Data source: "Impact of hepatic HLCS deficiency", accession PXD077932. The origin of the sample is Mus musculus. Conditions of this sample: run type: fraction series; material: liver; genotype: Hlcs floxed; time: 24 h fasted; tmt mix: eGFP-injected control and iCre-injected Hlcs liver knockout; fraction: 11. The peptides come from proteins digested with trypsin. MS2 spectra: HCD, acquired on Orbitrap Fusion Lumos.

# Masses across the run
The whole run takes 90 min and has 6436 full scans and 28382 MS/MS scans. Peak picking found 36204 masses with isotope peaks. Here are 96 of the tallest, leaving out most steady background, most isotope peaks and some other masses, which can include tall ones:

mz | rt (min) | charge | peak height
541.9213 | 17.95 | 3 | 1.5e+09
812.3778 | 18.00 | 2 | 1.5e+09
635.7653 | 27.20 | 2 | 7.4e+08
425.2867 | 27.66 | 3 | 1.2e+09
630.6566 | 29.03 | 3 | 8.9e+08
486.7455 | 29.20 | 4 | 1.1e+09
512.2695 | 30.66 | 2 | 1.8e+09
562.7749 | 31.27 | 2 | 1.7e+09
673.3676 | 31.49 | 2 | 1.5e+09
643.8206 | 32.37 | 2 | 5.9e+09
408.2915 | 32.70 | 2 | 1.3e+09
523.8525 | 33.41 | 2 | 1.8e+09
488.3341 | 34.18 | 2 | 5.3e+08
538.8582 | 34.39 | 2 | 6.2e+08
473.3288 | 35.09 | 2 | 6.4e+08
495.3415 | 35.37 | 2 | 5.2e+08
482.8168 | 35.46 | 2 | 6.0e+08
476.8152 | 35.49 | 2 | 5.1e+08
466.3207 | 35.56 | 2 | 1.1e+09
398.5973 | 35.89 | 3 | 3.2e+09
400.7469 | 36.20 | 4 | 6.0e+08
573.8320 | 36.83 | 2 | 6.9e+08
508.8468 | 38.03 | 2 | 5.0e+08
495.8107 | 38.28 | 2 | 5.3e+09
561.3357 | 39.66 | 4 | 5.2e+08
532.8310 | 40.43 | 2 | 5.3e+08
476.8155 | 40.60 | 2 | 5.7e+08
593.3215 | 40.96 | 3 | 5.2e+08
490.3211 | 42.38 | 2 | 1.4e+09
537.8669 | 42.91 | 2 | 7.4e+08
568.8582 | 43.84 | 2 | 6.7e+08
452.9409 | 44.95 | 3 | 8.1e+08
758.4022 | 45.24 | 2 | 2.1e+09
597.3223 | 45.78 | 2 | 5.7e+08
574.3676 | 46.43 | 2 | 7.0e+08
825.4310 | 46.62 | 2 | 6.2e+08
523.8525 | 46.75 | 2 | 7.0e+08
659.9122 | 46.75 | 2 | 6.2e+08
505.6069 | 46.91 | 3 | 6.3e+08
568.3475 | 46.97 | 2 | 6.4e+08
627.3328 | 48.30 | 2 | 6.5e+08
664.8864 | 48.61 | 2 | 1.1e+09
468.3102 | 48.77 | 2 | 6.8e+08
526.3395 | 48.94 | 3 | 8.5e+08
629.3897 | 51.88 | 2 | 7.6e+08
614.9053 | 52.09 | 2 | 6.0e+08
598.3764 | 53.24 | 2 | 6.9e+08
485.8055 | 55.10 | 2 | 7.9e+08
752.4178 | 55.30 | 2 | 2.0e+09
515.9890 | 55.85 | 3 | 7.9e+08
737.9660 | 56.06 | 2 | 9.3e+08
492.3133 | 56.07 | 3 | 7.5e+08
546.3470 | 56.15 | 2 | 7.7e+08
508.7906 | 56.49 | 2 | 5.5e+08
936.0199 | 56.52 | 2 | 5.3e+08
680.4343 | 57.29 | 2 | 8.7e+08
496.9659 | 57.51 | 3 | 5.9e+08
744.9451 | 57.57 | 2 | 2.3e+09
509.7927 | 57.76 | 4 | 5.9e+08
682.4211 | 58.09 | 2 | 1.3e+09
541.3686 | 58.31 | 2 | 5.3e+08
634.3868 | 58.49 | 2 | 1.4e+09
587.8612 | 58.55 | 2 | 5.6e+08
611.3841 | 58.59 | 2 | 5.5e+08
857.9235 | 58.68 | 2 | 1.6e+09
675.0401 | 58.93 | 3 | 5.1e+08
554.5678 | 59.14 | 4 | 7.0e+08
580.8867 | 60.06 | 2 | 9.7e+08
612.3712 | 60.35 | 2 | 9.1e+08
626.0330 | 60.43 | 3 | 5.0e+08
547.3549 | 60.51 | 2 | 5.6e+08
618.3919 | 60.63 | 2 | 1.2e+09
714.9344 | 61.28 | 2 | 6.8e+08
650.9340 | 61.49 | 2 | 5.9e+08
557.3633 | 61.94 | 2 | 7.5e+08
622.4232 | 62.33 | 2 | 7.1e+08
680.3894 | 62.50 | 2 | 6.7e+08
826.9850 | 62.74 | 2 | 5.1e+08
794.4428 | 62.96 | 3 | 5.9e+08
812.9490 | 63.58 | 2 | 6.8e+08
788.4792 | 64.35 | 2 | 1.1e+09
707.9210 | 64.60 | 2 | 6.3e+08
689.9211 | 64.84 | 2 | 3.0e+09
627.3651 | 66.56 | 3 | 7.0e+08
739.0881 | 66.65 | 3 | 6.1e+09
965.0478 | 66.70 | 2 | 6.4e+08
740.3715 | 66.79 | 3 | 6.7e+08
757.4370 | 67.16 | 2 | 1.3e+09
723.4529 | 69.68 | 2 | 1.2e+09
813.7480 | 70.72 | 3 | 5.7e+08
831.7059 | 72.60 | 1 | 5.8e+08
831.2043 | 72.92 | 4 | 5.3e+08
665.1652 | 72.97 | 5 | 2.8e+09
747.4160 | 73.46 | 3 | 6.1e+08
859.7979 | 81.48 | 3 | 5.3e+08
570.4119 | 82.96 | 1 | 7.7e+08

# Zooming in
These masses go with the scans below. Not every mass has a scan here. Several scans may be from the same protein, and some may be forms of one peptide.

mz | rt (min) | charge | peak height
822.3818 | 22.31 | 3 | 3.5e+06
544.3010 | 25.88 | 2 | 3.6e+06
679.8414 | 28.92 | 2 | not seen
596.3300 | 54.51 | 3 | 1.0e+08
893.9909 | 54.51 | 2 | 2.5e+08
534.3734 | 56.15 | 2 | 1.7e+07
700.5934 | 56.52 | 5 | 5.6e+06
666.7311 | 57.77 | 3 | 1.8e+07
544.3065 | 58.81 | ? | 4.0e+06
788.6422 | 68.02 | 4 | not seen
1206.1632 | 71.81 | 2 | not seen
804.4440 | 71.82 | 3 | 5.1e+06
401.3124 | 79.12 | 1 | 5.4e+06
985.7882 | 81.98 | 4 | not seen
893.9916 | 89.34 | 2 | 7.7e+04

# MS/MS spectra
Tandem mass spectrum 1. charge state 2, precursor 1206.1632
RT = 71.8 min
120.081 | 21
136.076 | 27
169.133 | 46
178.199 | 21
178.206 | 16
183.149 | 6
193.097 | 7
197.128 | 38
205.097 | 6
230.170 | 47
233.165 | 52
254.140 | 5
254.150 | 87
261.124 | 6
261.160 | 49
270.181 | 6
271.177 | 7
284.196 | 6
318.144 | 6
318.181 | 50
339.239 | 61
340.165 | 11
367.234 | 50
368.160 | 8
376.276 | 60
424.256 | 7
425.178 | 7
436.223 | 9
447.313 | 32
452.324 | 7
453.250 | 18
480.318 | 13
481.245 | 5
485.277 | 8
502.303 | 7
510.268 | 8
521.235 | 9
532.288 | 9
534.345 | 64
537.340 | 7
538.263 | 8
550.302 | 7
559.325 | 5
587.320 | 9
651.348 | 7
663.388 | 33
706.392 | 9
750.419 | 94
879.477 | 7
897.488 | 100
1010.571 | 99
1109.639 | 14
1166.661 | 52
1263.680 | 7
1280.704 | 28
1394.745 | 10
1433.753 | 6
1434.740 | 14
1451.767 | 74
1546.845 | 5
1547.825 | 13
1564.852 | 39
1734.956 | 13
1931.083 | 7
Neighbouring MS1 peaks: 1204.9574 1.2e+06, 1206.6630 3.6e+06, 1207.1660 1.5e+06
Identified fragments: y6 (897.488), y7 (1010.571), y5 (750.419), int PVG (254.150), y12 (1451.767), y3 (534.345), y1 (376.276), y9 (1166.661), a2 (233.165), b3 (318.181), int PVGI (367.234), b2 (261.160), cleaved tag (230.170), int PV-CO (169.133), y13 (1564.852), int PV (197.128), y4 (663.388), y2 (447.313), y10 (1280.704), imm Y (136.076), imm F (120.081), a4 (453.250), y12-NH3 (1434.740), y8 (1109.639), y15 (1734.956), int PVGII (480.318), y13-NH3 (1547.825), y11 (1394.745), int FGY (368.160), int PVGIIG (537.340), y10-NH3 (1263.680), y6-H2O (879.477), y17 (1931.083), y12-H2O (1433.753), int VGI (270.181), int GYP (318.144), int FG (205.097), int GII (284.196), int YP (261.124), y13-H2O (1546.845), b4 (481.245)
Leading candidate: IFGYPVGIIGNNGVLFSESAK[TMT6plex] - confident

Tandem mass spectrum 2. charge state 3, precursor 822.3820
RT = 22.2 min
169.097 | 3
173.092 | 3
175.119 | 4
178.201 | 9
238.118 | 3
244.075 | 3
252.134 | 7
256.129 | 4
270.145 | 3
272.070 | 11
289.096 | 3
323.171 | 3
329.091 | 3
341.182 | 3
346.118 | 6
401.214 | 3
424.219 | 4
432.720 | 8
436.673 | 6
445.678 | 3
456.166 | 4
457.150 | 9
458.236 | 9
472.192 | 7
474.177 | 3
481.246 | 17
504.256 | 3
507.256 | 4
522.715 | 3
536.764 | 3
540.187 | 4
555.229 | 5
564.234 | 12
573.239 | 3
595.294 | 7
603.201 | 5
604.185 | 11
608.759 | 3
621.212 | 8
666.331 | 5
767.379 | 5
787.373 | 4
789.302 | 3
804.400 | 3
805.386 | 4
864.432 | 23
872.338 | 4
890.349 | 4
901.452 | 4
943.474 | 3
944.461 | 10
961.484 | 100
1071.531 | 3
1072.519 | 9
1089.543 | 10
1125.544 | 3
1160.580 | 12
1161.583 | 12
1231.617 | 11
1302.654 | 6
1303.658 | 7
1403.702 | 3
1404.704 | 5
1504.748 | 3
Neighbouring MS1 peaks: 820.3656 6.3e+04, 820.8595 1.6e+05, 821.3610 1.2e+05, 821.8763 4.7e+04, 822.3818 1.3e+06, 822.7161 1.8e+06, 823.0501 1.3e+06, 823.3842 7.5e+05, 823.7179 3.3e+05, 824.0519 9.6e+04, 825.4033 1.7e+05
Identified fragments: y9 (961.484), y8 (864.432), y9++ (481.246), y11 iso1 (1161.583), y11 (1160.580), b5-NH3 (604.185), b2-NH3 (272.070), y12 (1231.617), y9-NH3 (944.461), y10 (1089.543), y4 (458.236), y10-NH3 (1072.519), b4-NH3 (457.150), b5 (621.212), y8++ (432.720), y5 (595.294), int PAT-H2O (252.134), y13 iso1 (1303.658), b3 (346.118), y13 (1302.654), y14 iso1 (1404.704), b5-H2O (603.201), y6 (666.331), y7 (767.379), int QPPT (424.219), b8 (890.349), y1 (175.119), b4-H2O (456.166), b8-H2O (872.338), y14 (1403.702), y15 (1504.748), b4 (474.177), int PAT (270.145), b7 (789.302), y3 (401.214), int QPP (323.171), int AT (173.092), int PATA (341.182), y9-H2O (943.474), b3-NH3 (329.091), int PPTAH (504.256), y10-NH3++ (536.764), b2 (289.096), int PA (169.097), y10-H2O (1071.531)
Leading candidate: QC[Carbamidomethyl]GQM[Oxidation]PATATTAAAQPPTAHGPER - confident

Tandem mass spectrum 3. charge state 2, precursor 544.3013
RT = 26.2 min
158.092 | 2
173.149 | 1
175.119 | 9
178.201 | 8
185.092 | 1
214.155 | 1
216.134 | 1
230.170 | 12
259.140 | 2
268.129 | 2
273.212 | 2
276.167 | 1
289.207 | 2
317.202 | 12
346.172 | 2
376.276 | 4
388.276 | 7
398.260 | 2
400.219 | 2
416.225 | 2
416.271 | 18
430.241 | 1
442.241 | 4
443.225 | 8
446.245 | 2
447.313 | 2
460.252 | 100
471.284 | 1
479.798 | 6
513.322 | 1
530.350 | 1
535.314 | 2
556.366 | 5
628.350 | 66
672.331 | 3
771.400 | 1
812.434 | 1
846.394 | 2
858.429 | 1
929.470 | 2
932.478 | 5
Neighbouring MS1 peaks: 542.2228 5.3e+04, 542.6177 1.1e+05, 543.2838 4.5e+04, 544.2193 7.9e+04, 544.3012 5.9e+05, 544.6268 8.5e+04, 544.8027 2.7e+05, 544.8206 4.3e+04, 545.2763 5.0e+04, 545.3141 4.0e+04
Identified fragments: y4 (460.252), b4 (628.350), b2 (416.271), b1 (317.202), cleaved tag (230.170), y1 (175.119), y4-NH3 (443.225), a2 (388.276), y4-H2O (442.241), y6 (672.331), a1 (289.207), y2-NH3 (259.140), y3-NH3 (346.172), b2-H2O (398.260), y1-NH3 (158.092), b6 (812.434), y7 (771.400), y2 (276.167), int PS (185.092), b3 (513.322)
Leading candidate: [TMT6plex]-SVPDPSTR - confident

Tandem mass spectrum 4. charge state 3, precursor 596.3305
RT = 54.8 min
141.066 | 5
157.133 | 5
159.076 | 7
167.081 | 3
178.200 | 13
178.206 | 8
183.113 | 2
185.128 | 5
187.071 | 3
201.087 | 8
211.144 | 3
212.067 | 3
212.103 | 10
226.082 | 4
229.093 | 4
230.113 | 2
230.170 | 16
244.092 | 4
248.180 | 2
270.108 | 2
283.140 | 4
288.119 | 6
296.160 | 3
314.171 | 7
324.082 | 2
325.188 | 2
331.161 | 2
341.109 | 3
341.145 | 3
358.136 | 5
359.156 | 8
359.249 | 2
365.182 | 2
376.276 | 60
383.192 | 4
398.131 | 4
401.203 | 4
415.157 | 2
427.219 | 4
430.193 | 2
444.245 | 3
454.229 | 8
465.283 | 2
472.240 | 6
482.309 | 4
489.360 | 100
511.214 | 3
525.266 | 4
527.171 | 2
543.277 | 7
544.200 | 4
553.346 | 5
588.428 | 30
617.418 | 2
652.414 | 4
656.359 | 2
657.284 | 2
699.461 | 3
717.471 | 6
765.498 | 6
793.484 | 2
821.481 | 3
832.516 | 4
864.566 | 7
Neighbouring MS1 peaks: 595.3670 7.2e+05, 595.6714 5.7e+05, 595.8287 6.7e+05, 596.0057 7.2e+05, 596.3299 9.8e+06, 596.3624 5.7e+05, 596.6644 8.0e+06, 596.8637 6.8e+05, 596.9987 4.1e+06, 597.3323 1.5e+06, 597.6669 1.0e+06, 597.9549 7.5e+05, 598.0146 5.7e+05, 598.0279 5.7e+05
Identified fragments: y2 (489.360), y1 (376.276), y3 (588.428), cleaved tag (230.170), b3-H2O (212.103), int AE (201.087), b4 (359.156), b5-H2O (454.229), int AEL (314.171), b2 (159.076), b6 (543.277), y4 (717.471), int SAE (288.119), b5 (472.240), int ENN (358.136), int LA (185.128), b2-H2O (141.066), int LA-CO (157.133), int EN-H2O (226.082), int NN (229.093), int EN (244.092), b6-H2O (525.266), int SAEL (401.203), int AEL-H2O (296.160), int GE (187.071), b4-H2O (341.145), a5 (444.245), y4-H2O (699.461), b7 (656.359), b3 (230.113), int GENN (415.157), int SAE-H2O (270.108), y1-NH3 (359.249), a4 (331.161)
Leading candidate: ASAELALGENNEVLK[TMT6plex] - confident

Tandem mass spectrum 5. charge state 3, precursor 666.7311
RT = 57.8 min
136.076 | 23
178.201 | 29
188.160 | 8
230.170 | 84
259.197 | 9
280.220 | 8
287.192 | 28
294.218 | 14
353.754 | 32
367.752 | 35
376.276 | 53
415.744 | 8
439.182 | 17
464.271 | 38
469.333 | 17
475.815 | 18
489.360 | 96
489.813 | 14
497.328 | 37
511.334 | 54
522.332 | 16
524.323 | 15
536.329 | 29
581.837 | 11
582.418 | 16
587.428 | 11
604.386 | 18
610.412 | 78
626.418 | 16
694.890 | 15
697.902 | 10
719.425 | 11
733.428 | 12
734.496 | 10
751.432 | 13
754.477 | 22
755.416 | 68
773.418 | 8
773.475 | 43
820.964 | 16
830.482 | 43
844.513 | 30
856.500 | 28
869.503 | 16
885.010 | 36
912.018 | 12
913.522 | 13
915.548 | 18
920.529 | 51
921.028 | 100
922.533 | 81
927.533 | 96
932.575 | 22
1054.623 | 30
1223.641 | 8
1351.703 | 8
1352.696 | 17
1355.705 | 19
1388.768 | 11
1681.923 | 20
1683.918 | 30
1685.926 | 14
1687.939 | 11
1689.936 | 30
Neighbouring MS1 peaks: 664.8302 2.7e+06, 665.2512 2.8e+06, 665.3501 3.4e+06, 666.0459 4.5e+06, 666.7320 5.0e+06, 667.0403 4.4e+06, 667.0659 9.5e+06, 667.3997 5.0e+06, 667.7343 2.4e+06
Identified fragments: y6 (927.533), y2 (489.360), cleaved tag (230.170), b4 (610.412), b12++ (755.416), y1 (376.276), y5 (830.482), b5 (773.475), y6++ (464.271), b3 (497.328), b6 (844.513), b8-NH3 (1054.623), b8++ (536.329), y13++ (856.500), b1 (287.192), imm Y (136.076), y3 (604.386), b7 (915.548), a3 (469.333), int PPED (439.182), a4 (582.418), y10++ (694.890), y11++ (751.432), y4 (733.428), y10 (1388.768), b11++ (697.902), a1 (259.197), y5++ (415.744)
Leading candidate: [TMT6plex]-GPLLYAARPPEDLK[TMT6plex] - confident

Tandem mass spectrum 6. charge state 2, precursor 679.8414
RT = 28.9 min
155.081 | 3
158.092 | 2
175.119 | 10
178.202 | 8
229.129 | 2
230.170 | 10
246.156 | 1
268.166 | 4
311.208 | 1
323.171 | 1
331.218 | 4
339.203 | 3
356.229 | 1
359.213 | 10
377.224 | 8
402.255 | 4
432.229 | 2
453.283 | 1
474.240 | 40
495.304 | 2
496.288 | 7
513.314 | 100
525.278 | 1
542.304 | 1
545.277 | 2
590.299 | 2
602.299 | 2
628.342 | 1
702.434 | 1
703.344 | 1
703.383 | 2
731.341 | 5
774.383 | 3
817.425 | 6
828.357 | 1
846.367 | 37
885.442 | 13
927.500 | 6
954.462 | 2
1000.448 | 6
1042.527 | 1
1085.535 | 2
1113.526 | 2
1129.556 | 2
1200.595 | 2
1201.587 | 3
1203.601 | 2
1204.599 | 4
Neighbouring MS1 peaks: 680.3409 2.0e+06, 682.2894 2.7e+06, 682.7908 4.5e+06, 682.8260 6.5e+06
Identified fragments: y5 (513.314), b2 (474.240), b6 (846.367), y9 (885.442), y1 (175.119), cleaved tag (230.170), b1 (359.213), y5-NH3 (496.288), b8 (1000.448), b5 (731.341), a1 (331.218), int PGL (268.166), int PGLA (339.203), int PG (155.081), b3 (545.277), y1-NH3 (158.092), b4 (602.299), a9 (1085.535), b9 (1113.526), y2-NH3 (229.129), y2 (246.156), b6-H2O (828.357), a5 (703.344), y6 (628.342)
Leading candidate: [TMT6plex]-EN[Deamidated]AGEDPGLAR - confident

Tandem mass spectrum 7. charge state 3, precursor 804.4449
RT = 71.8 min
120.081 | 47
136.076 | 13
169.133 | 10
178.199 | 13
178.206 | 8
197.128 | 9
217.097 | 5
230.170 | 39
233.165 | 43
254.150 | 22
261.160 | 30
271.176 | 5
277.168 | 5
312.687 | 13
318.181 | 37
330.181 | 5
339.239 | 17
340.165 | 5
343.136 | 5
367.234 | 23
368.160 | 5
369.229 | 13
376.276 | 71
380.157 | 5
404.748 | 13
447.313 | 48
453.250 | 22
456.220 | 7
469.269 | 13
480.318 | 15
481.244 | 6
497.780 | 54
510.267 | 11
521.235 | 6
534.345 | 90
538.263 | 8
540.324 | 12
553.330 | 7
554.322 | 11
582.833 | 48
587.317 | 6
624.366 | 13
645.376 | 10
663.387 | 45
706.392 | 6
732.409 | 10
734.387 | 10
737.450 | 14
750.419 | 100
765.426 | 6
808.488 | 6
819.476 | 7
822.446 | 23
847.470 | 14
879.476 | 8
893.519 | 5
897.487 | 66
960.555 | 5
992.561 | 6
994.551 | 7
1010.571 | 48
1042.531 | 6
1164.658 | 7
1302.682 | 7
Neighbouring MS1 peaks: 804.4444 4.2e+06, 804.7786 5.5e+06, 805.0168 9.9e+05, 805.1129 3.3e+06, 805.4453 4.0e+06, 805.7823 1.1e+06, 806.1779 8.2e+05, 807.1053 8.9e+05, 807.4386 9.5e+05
The same neutral mass as scan 1, at another charge and at about the same time. The peaks in common include scan 1's b4, y1, y2, y3, y4, y5, y6 and y7.
Identified fragments: y5 (750.419), y3 (534.345), y1 (376.276), y6 (897.487), y2 (447.313), y7 (1010.571), imm F (120.081), y4 (663.387), a2 (233.165), cleaved tag (230.170), b3 (318.181), b2 (261.160), int PVGI (367.234), int PVG (254.150), a4 (453.250), int PVGII (480.318), b8 (847.470), imm Y (136.076), int PV-CO (169.133), y5-H2O (732.409), y4-H2O (645.376), b7 (734.387), int PV (197.128), y6-H2O (879.476), a8 (819.476), b13 (1302.682), y7-H2O (992.561), a7 (706.392), b4 (481.244), b9 (960.555), int GNNG (343.136), int FGY (368.160)
Leading candidate: IFGYPVGIIGNNGVLFSESAK[TMT6plex] - confident

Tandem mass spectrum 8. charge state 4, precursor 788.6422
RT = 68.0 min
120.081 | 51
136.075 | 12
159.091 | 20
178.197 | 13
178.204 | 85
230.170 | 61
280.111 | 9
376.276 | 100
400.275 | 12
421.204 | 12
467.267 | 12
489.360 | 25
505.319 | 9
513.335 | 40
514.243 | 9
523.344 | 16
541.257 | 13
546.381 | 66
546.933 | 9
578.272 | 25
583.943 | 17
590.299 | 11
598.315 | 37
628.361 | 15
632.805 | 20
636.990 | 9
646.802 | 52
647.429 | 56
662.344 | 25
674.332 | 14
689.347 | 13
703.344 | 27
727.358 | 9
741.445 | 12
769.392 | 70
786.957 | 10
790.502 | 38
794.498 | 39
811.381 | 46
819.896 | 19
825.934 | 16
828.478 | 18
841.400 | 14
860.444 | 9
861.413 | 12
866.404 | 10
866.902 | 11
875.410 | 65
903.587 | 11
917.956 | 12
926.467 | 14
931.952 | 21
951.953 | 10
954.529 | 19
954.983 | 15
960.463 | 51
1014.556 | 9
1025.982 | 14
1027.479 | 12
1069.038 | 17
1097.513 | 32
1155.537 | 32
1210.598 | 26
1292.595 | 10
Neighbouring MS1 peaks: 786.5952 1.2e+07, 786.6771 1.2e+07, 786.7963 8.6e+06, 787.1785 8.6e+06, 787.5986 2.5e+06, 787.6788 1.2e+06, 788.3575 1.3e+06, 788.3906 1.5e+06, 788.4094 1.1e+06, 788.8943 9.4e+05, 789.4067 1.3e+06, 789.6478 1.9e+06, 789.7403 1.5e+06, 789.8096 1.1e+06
Identified fragments: y1 (376.276), y3 (546.381), b13++ (875.410), cleaved tag (230.170), y4 (647.429), b9++ (646.802), imm F (120.081), b15++ (960.463), b12++ (811.381), y5 (794.498), b8 (1155.537), b10++ (703.344), y2 (489.360), b8++ (578.272), b14++ (931.952), imm W (159.091), y6 (954.529), b13+++ (583.943), b16++ (1025.982), b6 (841.400), b12+++ (541.257), b6++ (421.204), b7 (1027.479), b4 (590.299), b13-NH3++ (866.902), b9 (1292.595), b15-NH3++ (951.953), b13-H2O++ (866.404), b7++ (514.243), b5 (727.358)
Leading candidate: [TMT6plex]-EGSSHNWQHITDQIGMFC[Carbamidomethyl]FTGLK[TMT6plex] - confident

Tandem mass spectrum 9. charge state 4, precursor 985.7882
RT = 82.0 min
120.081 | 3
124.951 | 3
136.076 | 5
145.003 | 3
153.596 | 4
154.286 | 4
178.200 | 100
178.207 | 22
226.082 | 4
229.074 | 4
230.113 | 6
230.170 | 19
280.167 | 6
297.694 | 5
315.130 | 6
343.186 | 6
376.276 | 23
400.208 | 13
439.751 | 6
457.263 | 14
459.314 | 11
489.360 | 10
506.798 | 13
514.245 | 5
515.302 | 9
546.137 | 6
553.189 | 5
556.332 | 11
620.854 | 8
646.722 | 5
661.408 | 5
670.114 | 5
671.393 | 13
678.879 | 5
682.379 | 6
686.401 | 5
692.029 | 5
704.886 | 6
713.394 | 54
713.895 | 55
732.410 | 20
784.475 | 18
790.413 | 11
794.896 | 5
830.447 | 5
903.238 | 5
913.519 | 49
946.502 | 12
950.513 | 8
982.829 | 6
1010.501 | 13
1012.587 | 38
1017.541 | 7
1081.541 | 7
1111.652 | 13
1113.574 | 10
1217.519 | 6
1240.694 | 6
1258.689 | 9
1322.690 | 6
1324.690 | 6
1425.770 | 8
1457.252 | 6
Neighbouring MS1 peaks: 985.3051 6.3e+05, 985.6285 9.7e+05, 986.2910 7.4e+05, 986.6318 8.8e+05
Identified fragments: b7 (913.519), b8 (1012.587), y1 (376.276), cleaved tag (230.170), b6 (784.475), b9 (1111.652), b5 (671.393), y7 (1010.501), y7-CH4SO (946.502), y2-CH4SO (459.314), y5-CH4SO (790.413), b3 (515.302), y10-CH4SO (1258.689), b12 (1425.770), y8-CH4SO (1017.541), y8 (1081.541), b10 (1240.694), y10 (1322.690), int ENA (315.130)
Leading candidate: [TMT6plex]-GLDVGLEVVENALLALQGPTATQVLQAGVTDDM[Oxidation]K[TMT6plex] - fairly confident

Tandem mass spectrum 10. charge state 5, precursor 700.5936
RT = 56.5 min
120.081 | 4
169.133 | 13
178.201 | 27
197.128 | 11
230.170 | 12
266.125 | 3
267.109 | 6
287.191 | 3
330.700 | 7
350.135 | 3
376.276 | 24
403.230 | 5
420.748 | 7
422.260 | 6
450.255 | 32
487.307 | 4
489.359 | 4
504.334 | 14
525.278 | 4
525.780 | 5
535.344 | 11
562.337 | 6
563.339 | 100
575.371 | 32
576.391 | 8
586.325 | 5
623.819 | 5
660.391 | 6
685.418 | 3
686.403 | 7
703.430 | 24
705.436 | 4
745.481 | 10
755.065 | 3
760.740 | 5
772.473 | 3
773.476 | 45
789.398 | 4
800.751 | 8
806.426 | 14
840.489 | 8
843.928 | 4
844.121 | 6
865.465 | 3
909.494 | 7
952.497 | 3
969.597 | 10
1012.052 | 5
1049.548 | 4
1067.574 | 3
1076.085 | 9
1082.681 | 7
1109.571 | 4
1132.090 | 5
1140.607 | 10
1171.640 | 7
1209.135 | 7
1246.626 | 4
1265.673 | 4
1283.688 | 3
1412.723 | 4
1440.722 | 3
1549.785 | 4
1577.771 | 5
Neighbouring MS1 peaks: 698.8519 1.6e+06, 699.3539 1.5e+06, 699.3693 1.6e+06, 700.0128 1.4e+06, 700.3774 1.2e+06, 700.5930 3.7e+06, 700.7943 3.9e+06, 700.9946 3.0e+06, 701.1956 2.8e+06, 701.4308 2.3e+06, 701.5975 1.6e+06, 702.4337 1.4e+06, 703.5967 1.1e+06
Identified fragments: b3 (563.339), b5 (773.476), b2 (450.255), y3 (575.371), y1 (376.276), y4 (703.430), y19+++ (806.426), y2 (504.334), int PV-CO (169.133), cleaved tag (230.170), int PV (197.128), a3 (535.344), a5 (745.481), y18++ (1140.607), b7 (969.597), y17++ (1076.085), y5 (840.489), y8 (1171.640), y4-NH3 (686.403), b8 (1082.681), y5++ (420.748), y19++ (1209.135), y22+++ (909.494), int HE (267.109), y20+++ (844.121), b4 (660.391), a2 (422.260), y8++ (586.325), y16++ (1012.052), y18+++ (760.740), y18-NH3++ (1132.090), y20++ (1265.673), y2-NH3 (487.307), imm F (120.081), int HQ (266.125), y4-H2O (685.418), y17-NH3++ (1067.574), b1 (287.191)
Leading candidate: [TMT6plex]-GYIPIPVIHEQNITRPAAQPSFHQAQK[TMT6plex] - confident

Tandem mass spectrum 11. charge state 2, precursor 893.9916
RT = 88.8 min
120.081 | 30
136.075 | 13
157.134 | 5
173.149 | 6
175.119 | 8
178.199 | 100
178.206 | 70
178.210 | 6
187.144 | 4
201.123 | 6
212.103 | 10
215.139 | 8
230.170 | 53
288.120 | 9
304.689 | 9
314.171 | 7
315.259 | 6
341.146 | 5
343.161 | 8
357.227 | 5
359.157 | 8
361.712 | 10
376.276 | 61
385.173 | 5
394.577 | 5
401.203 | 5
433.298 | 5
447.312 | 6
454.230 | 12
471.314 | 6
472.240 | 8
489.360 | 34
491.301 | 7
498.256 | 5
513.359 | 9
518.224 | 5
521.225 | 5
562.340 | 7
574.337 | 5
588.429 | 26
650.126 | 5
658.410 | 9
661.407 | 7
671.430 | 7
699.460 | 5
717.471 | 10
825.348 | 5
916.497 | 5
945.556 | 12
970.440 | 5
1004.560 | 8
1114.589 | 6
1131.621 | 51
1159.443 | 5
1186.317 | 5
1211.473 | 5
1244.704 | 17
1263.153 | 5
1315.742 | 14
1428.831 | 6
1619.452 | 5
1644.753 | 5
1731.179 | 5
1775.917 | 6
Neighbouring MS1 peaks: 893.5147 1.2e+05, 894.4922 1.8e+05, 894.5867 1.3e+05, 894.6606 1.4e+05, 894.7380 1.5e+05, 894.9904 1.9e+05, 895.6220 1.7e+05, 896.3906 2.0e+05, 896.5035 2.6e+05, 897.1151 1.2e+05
Same neutral mass as scan 4, at another charge, but 34 min later. The peaks in common include scan 4's b4, b5, y1, y2, y3 and y4.
Identified fragments: y1 (376.276), cleaved tag (230.170), y8 (1131.621), y2 (489.360), y3 (588.429), y9 (1244.704), y10 (1315.742), y6 (945.556), b5-H2O (454.230), y4 (717.471), b3-H2O (212.103), int SAE (288.120), b5 (472.240), int NEV (343.161), b4 (359.157), int AEL (314.171), y11 (1428.831), y8-NH3 (1114.589), int SAEL (401.203), y4-H2O (699.460), b4-H2O (341.146)
Leading candidate: ASAELALGENNEVLK[TMT6plex] - confident

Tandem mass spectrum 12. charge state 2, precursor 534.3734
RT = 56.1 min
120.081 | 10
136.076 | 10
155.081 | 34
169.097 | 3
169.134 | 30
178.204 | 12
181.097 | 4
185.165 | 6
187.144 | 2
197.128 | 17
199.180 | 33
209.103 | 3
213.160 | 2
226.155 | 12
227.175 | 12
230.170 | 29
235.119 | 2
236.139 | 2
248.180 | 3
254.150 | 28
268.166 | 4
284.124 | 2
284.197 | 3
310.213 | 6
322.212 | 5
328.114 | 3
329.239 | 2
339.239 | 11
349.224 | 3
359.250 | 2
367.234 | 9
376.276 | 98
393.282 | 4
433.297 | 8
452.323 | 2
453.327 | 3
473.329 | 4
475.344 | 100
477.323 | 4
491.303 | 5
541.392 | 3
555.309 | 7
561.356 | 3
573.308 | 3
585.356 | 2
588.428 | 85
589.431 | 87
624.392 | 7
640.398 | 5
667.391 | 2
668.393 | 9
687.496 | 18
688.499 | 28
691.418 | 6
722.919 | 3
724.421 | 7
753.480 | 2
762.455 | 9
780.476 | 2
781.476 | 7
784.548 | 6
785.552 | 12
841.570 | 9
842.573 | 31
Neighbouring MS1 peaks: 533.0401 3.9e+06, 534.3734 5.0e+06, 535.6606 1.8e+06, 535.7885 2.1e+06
Identified fragments: y2 (475.344), y1 (376.276), y3 (588.428), int GP (155.081), a2 (199.180), int PV-CO (169.134), cleaved tag (230.170), int GPV (254.150), y4 (687.496), int PV (197.128), b2 (227.175), y6 (841.570), int LGPV (367.234), int PVL (310.213), int VL-CO (185.165), y5 (784.548), int LGP (268.166), b3 (284.197), int VL (213.160), y1-NH3 (359.250)
Leading candidate: LLGPVLVK[TMT6plex] - confident

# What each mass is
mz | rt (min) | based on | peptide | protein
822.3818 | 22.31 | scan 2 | QC[Carbamidomethyl]GQM[Oxidation]PATATTAAAQPPTAHGPER | Bag3
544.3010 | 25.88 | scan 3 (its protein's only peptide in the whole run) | [TMT6plex]-SVPDPSTR | Tmem109 (rests on one peptide)
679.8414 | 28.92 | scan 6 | [TMT6plex]-EN[Deamidated]AGEDPGLAR | DCD of Homo sapiens, a contaminant
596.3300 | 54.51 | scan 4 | ASAELALGENNEVLK[TMT6plex] | Got2
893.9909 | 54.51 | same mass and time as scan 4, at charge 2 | ASAELALGENNEVLK[TMT6plex] | Got2
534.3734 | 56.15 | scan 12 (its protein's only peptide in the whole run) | LLGPVLVK[TMT6plex] | Pfdn6 (rests on one peptide)
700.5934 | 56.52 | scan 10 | [TMT6plex]-GYIPIPVIHEQNITRPAAQPSFHQAQK[TMT6plex] | Bag3
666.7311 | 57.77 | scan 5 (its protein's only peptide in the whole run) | [TMT6plex]-GPLLYAARPPEDLK[TMT6plex] | Lrrc47 (rests on one peptide)
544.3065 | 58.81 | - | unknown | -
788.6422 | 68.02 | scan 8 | [TMT6plex]-EGSSHNWQHITDQIGMFC[Carbamidomethyl]FTGLK[TMT6plex] | Got2
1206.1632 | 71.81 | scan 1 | IFGYPVGIIGNNGVLFSESAK[TMT6plex] | Mccc2
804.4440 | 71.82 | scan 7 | IFGYPVGIIGNNGVLFSESAK[TMT6plex] | Mccc2
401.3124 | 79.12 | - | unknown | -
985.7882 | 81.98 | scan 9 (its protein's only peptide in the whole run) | [TMT6plex]-GLDVGLEVVENALLALQGPTATQVLQAGVTDDM[Oxidation]K[TMT6plex] | Amt (rests on one peptide)
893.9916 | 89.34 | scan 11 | ASAELALGENNEVLK[TMT6plex] | Got2

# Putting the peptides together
- Scans 2 and 10: 2 peptides of BAG family molecular chaperone regulator 3 (Bag3, Q9JLV1). These scans cover residues 153-176 and 210-236 of its 577 residues.
- Scans 4, 8 and 11: 2 peptides of Aspartate aminotransferase, mitochondrial (Got2, P05202). These scans cover residues 108-122 and 365-387 of its 430 residues.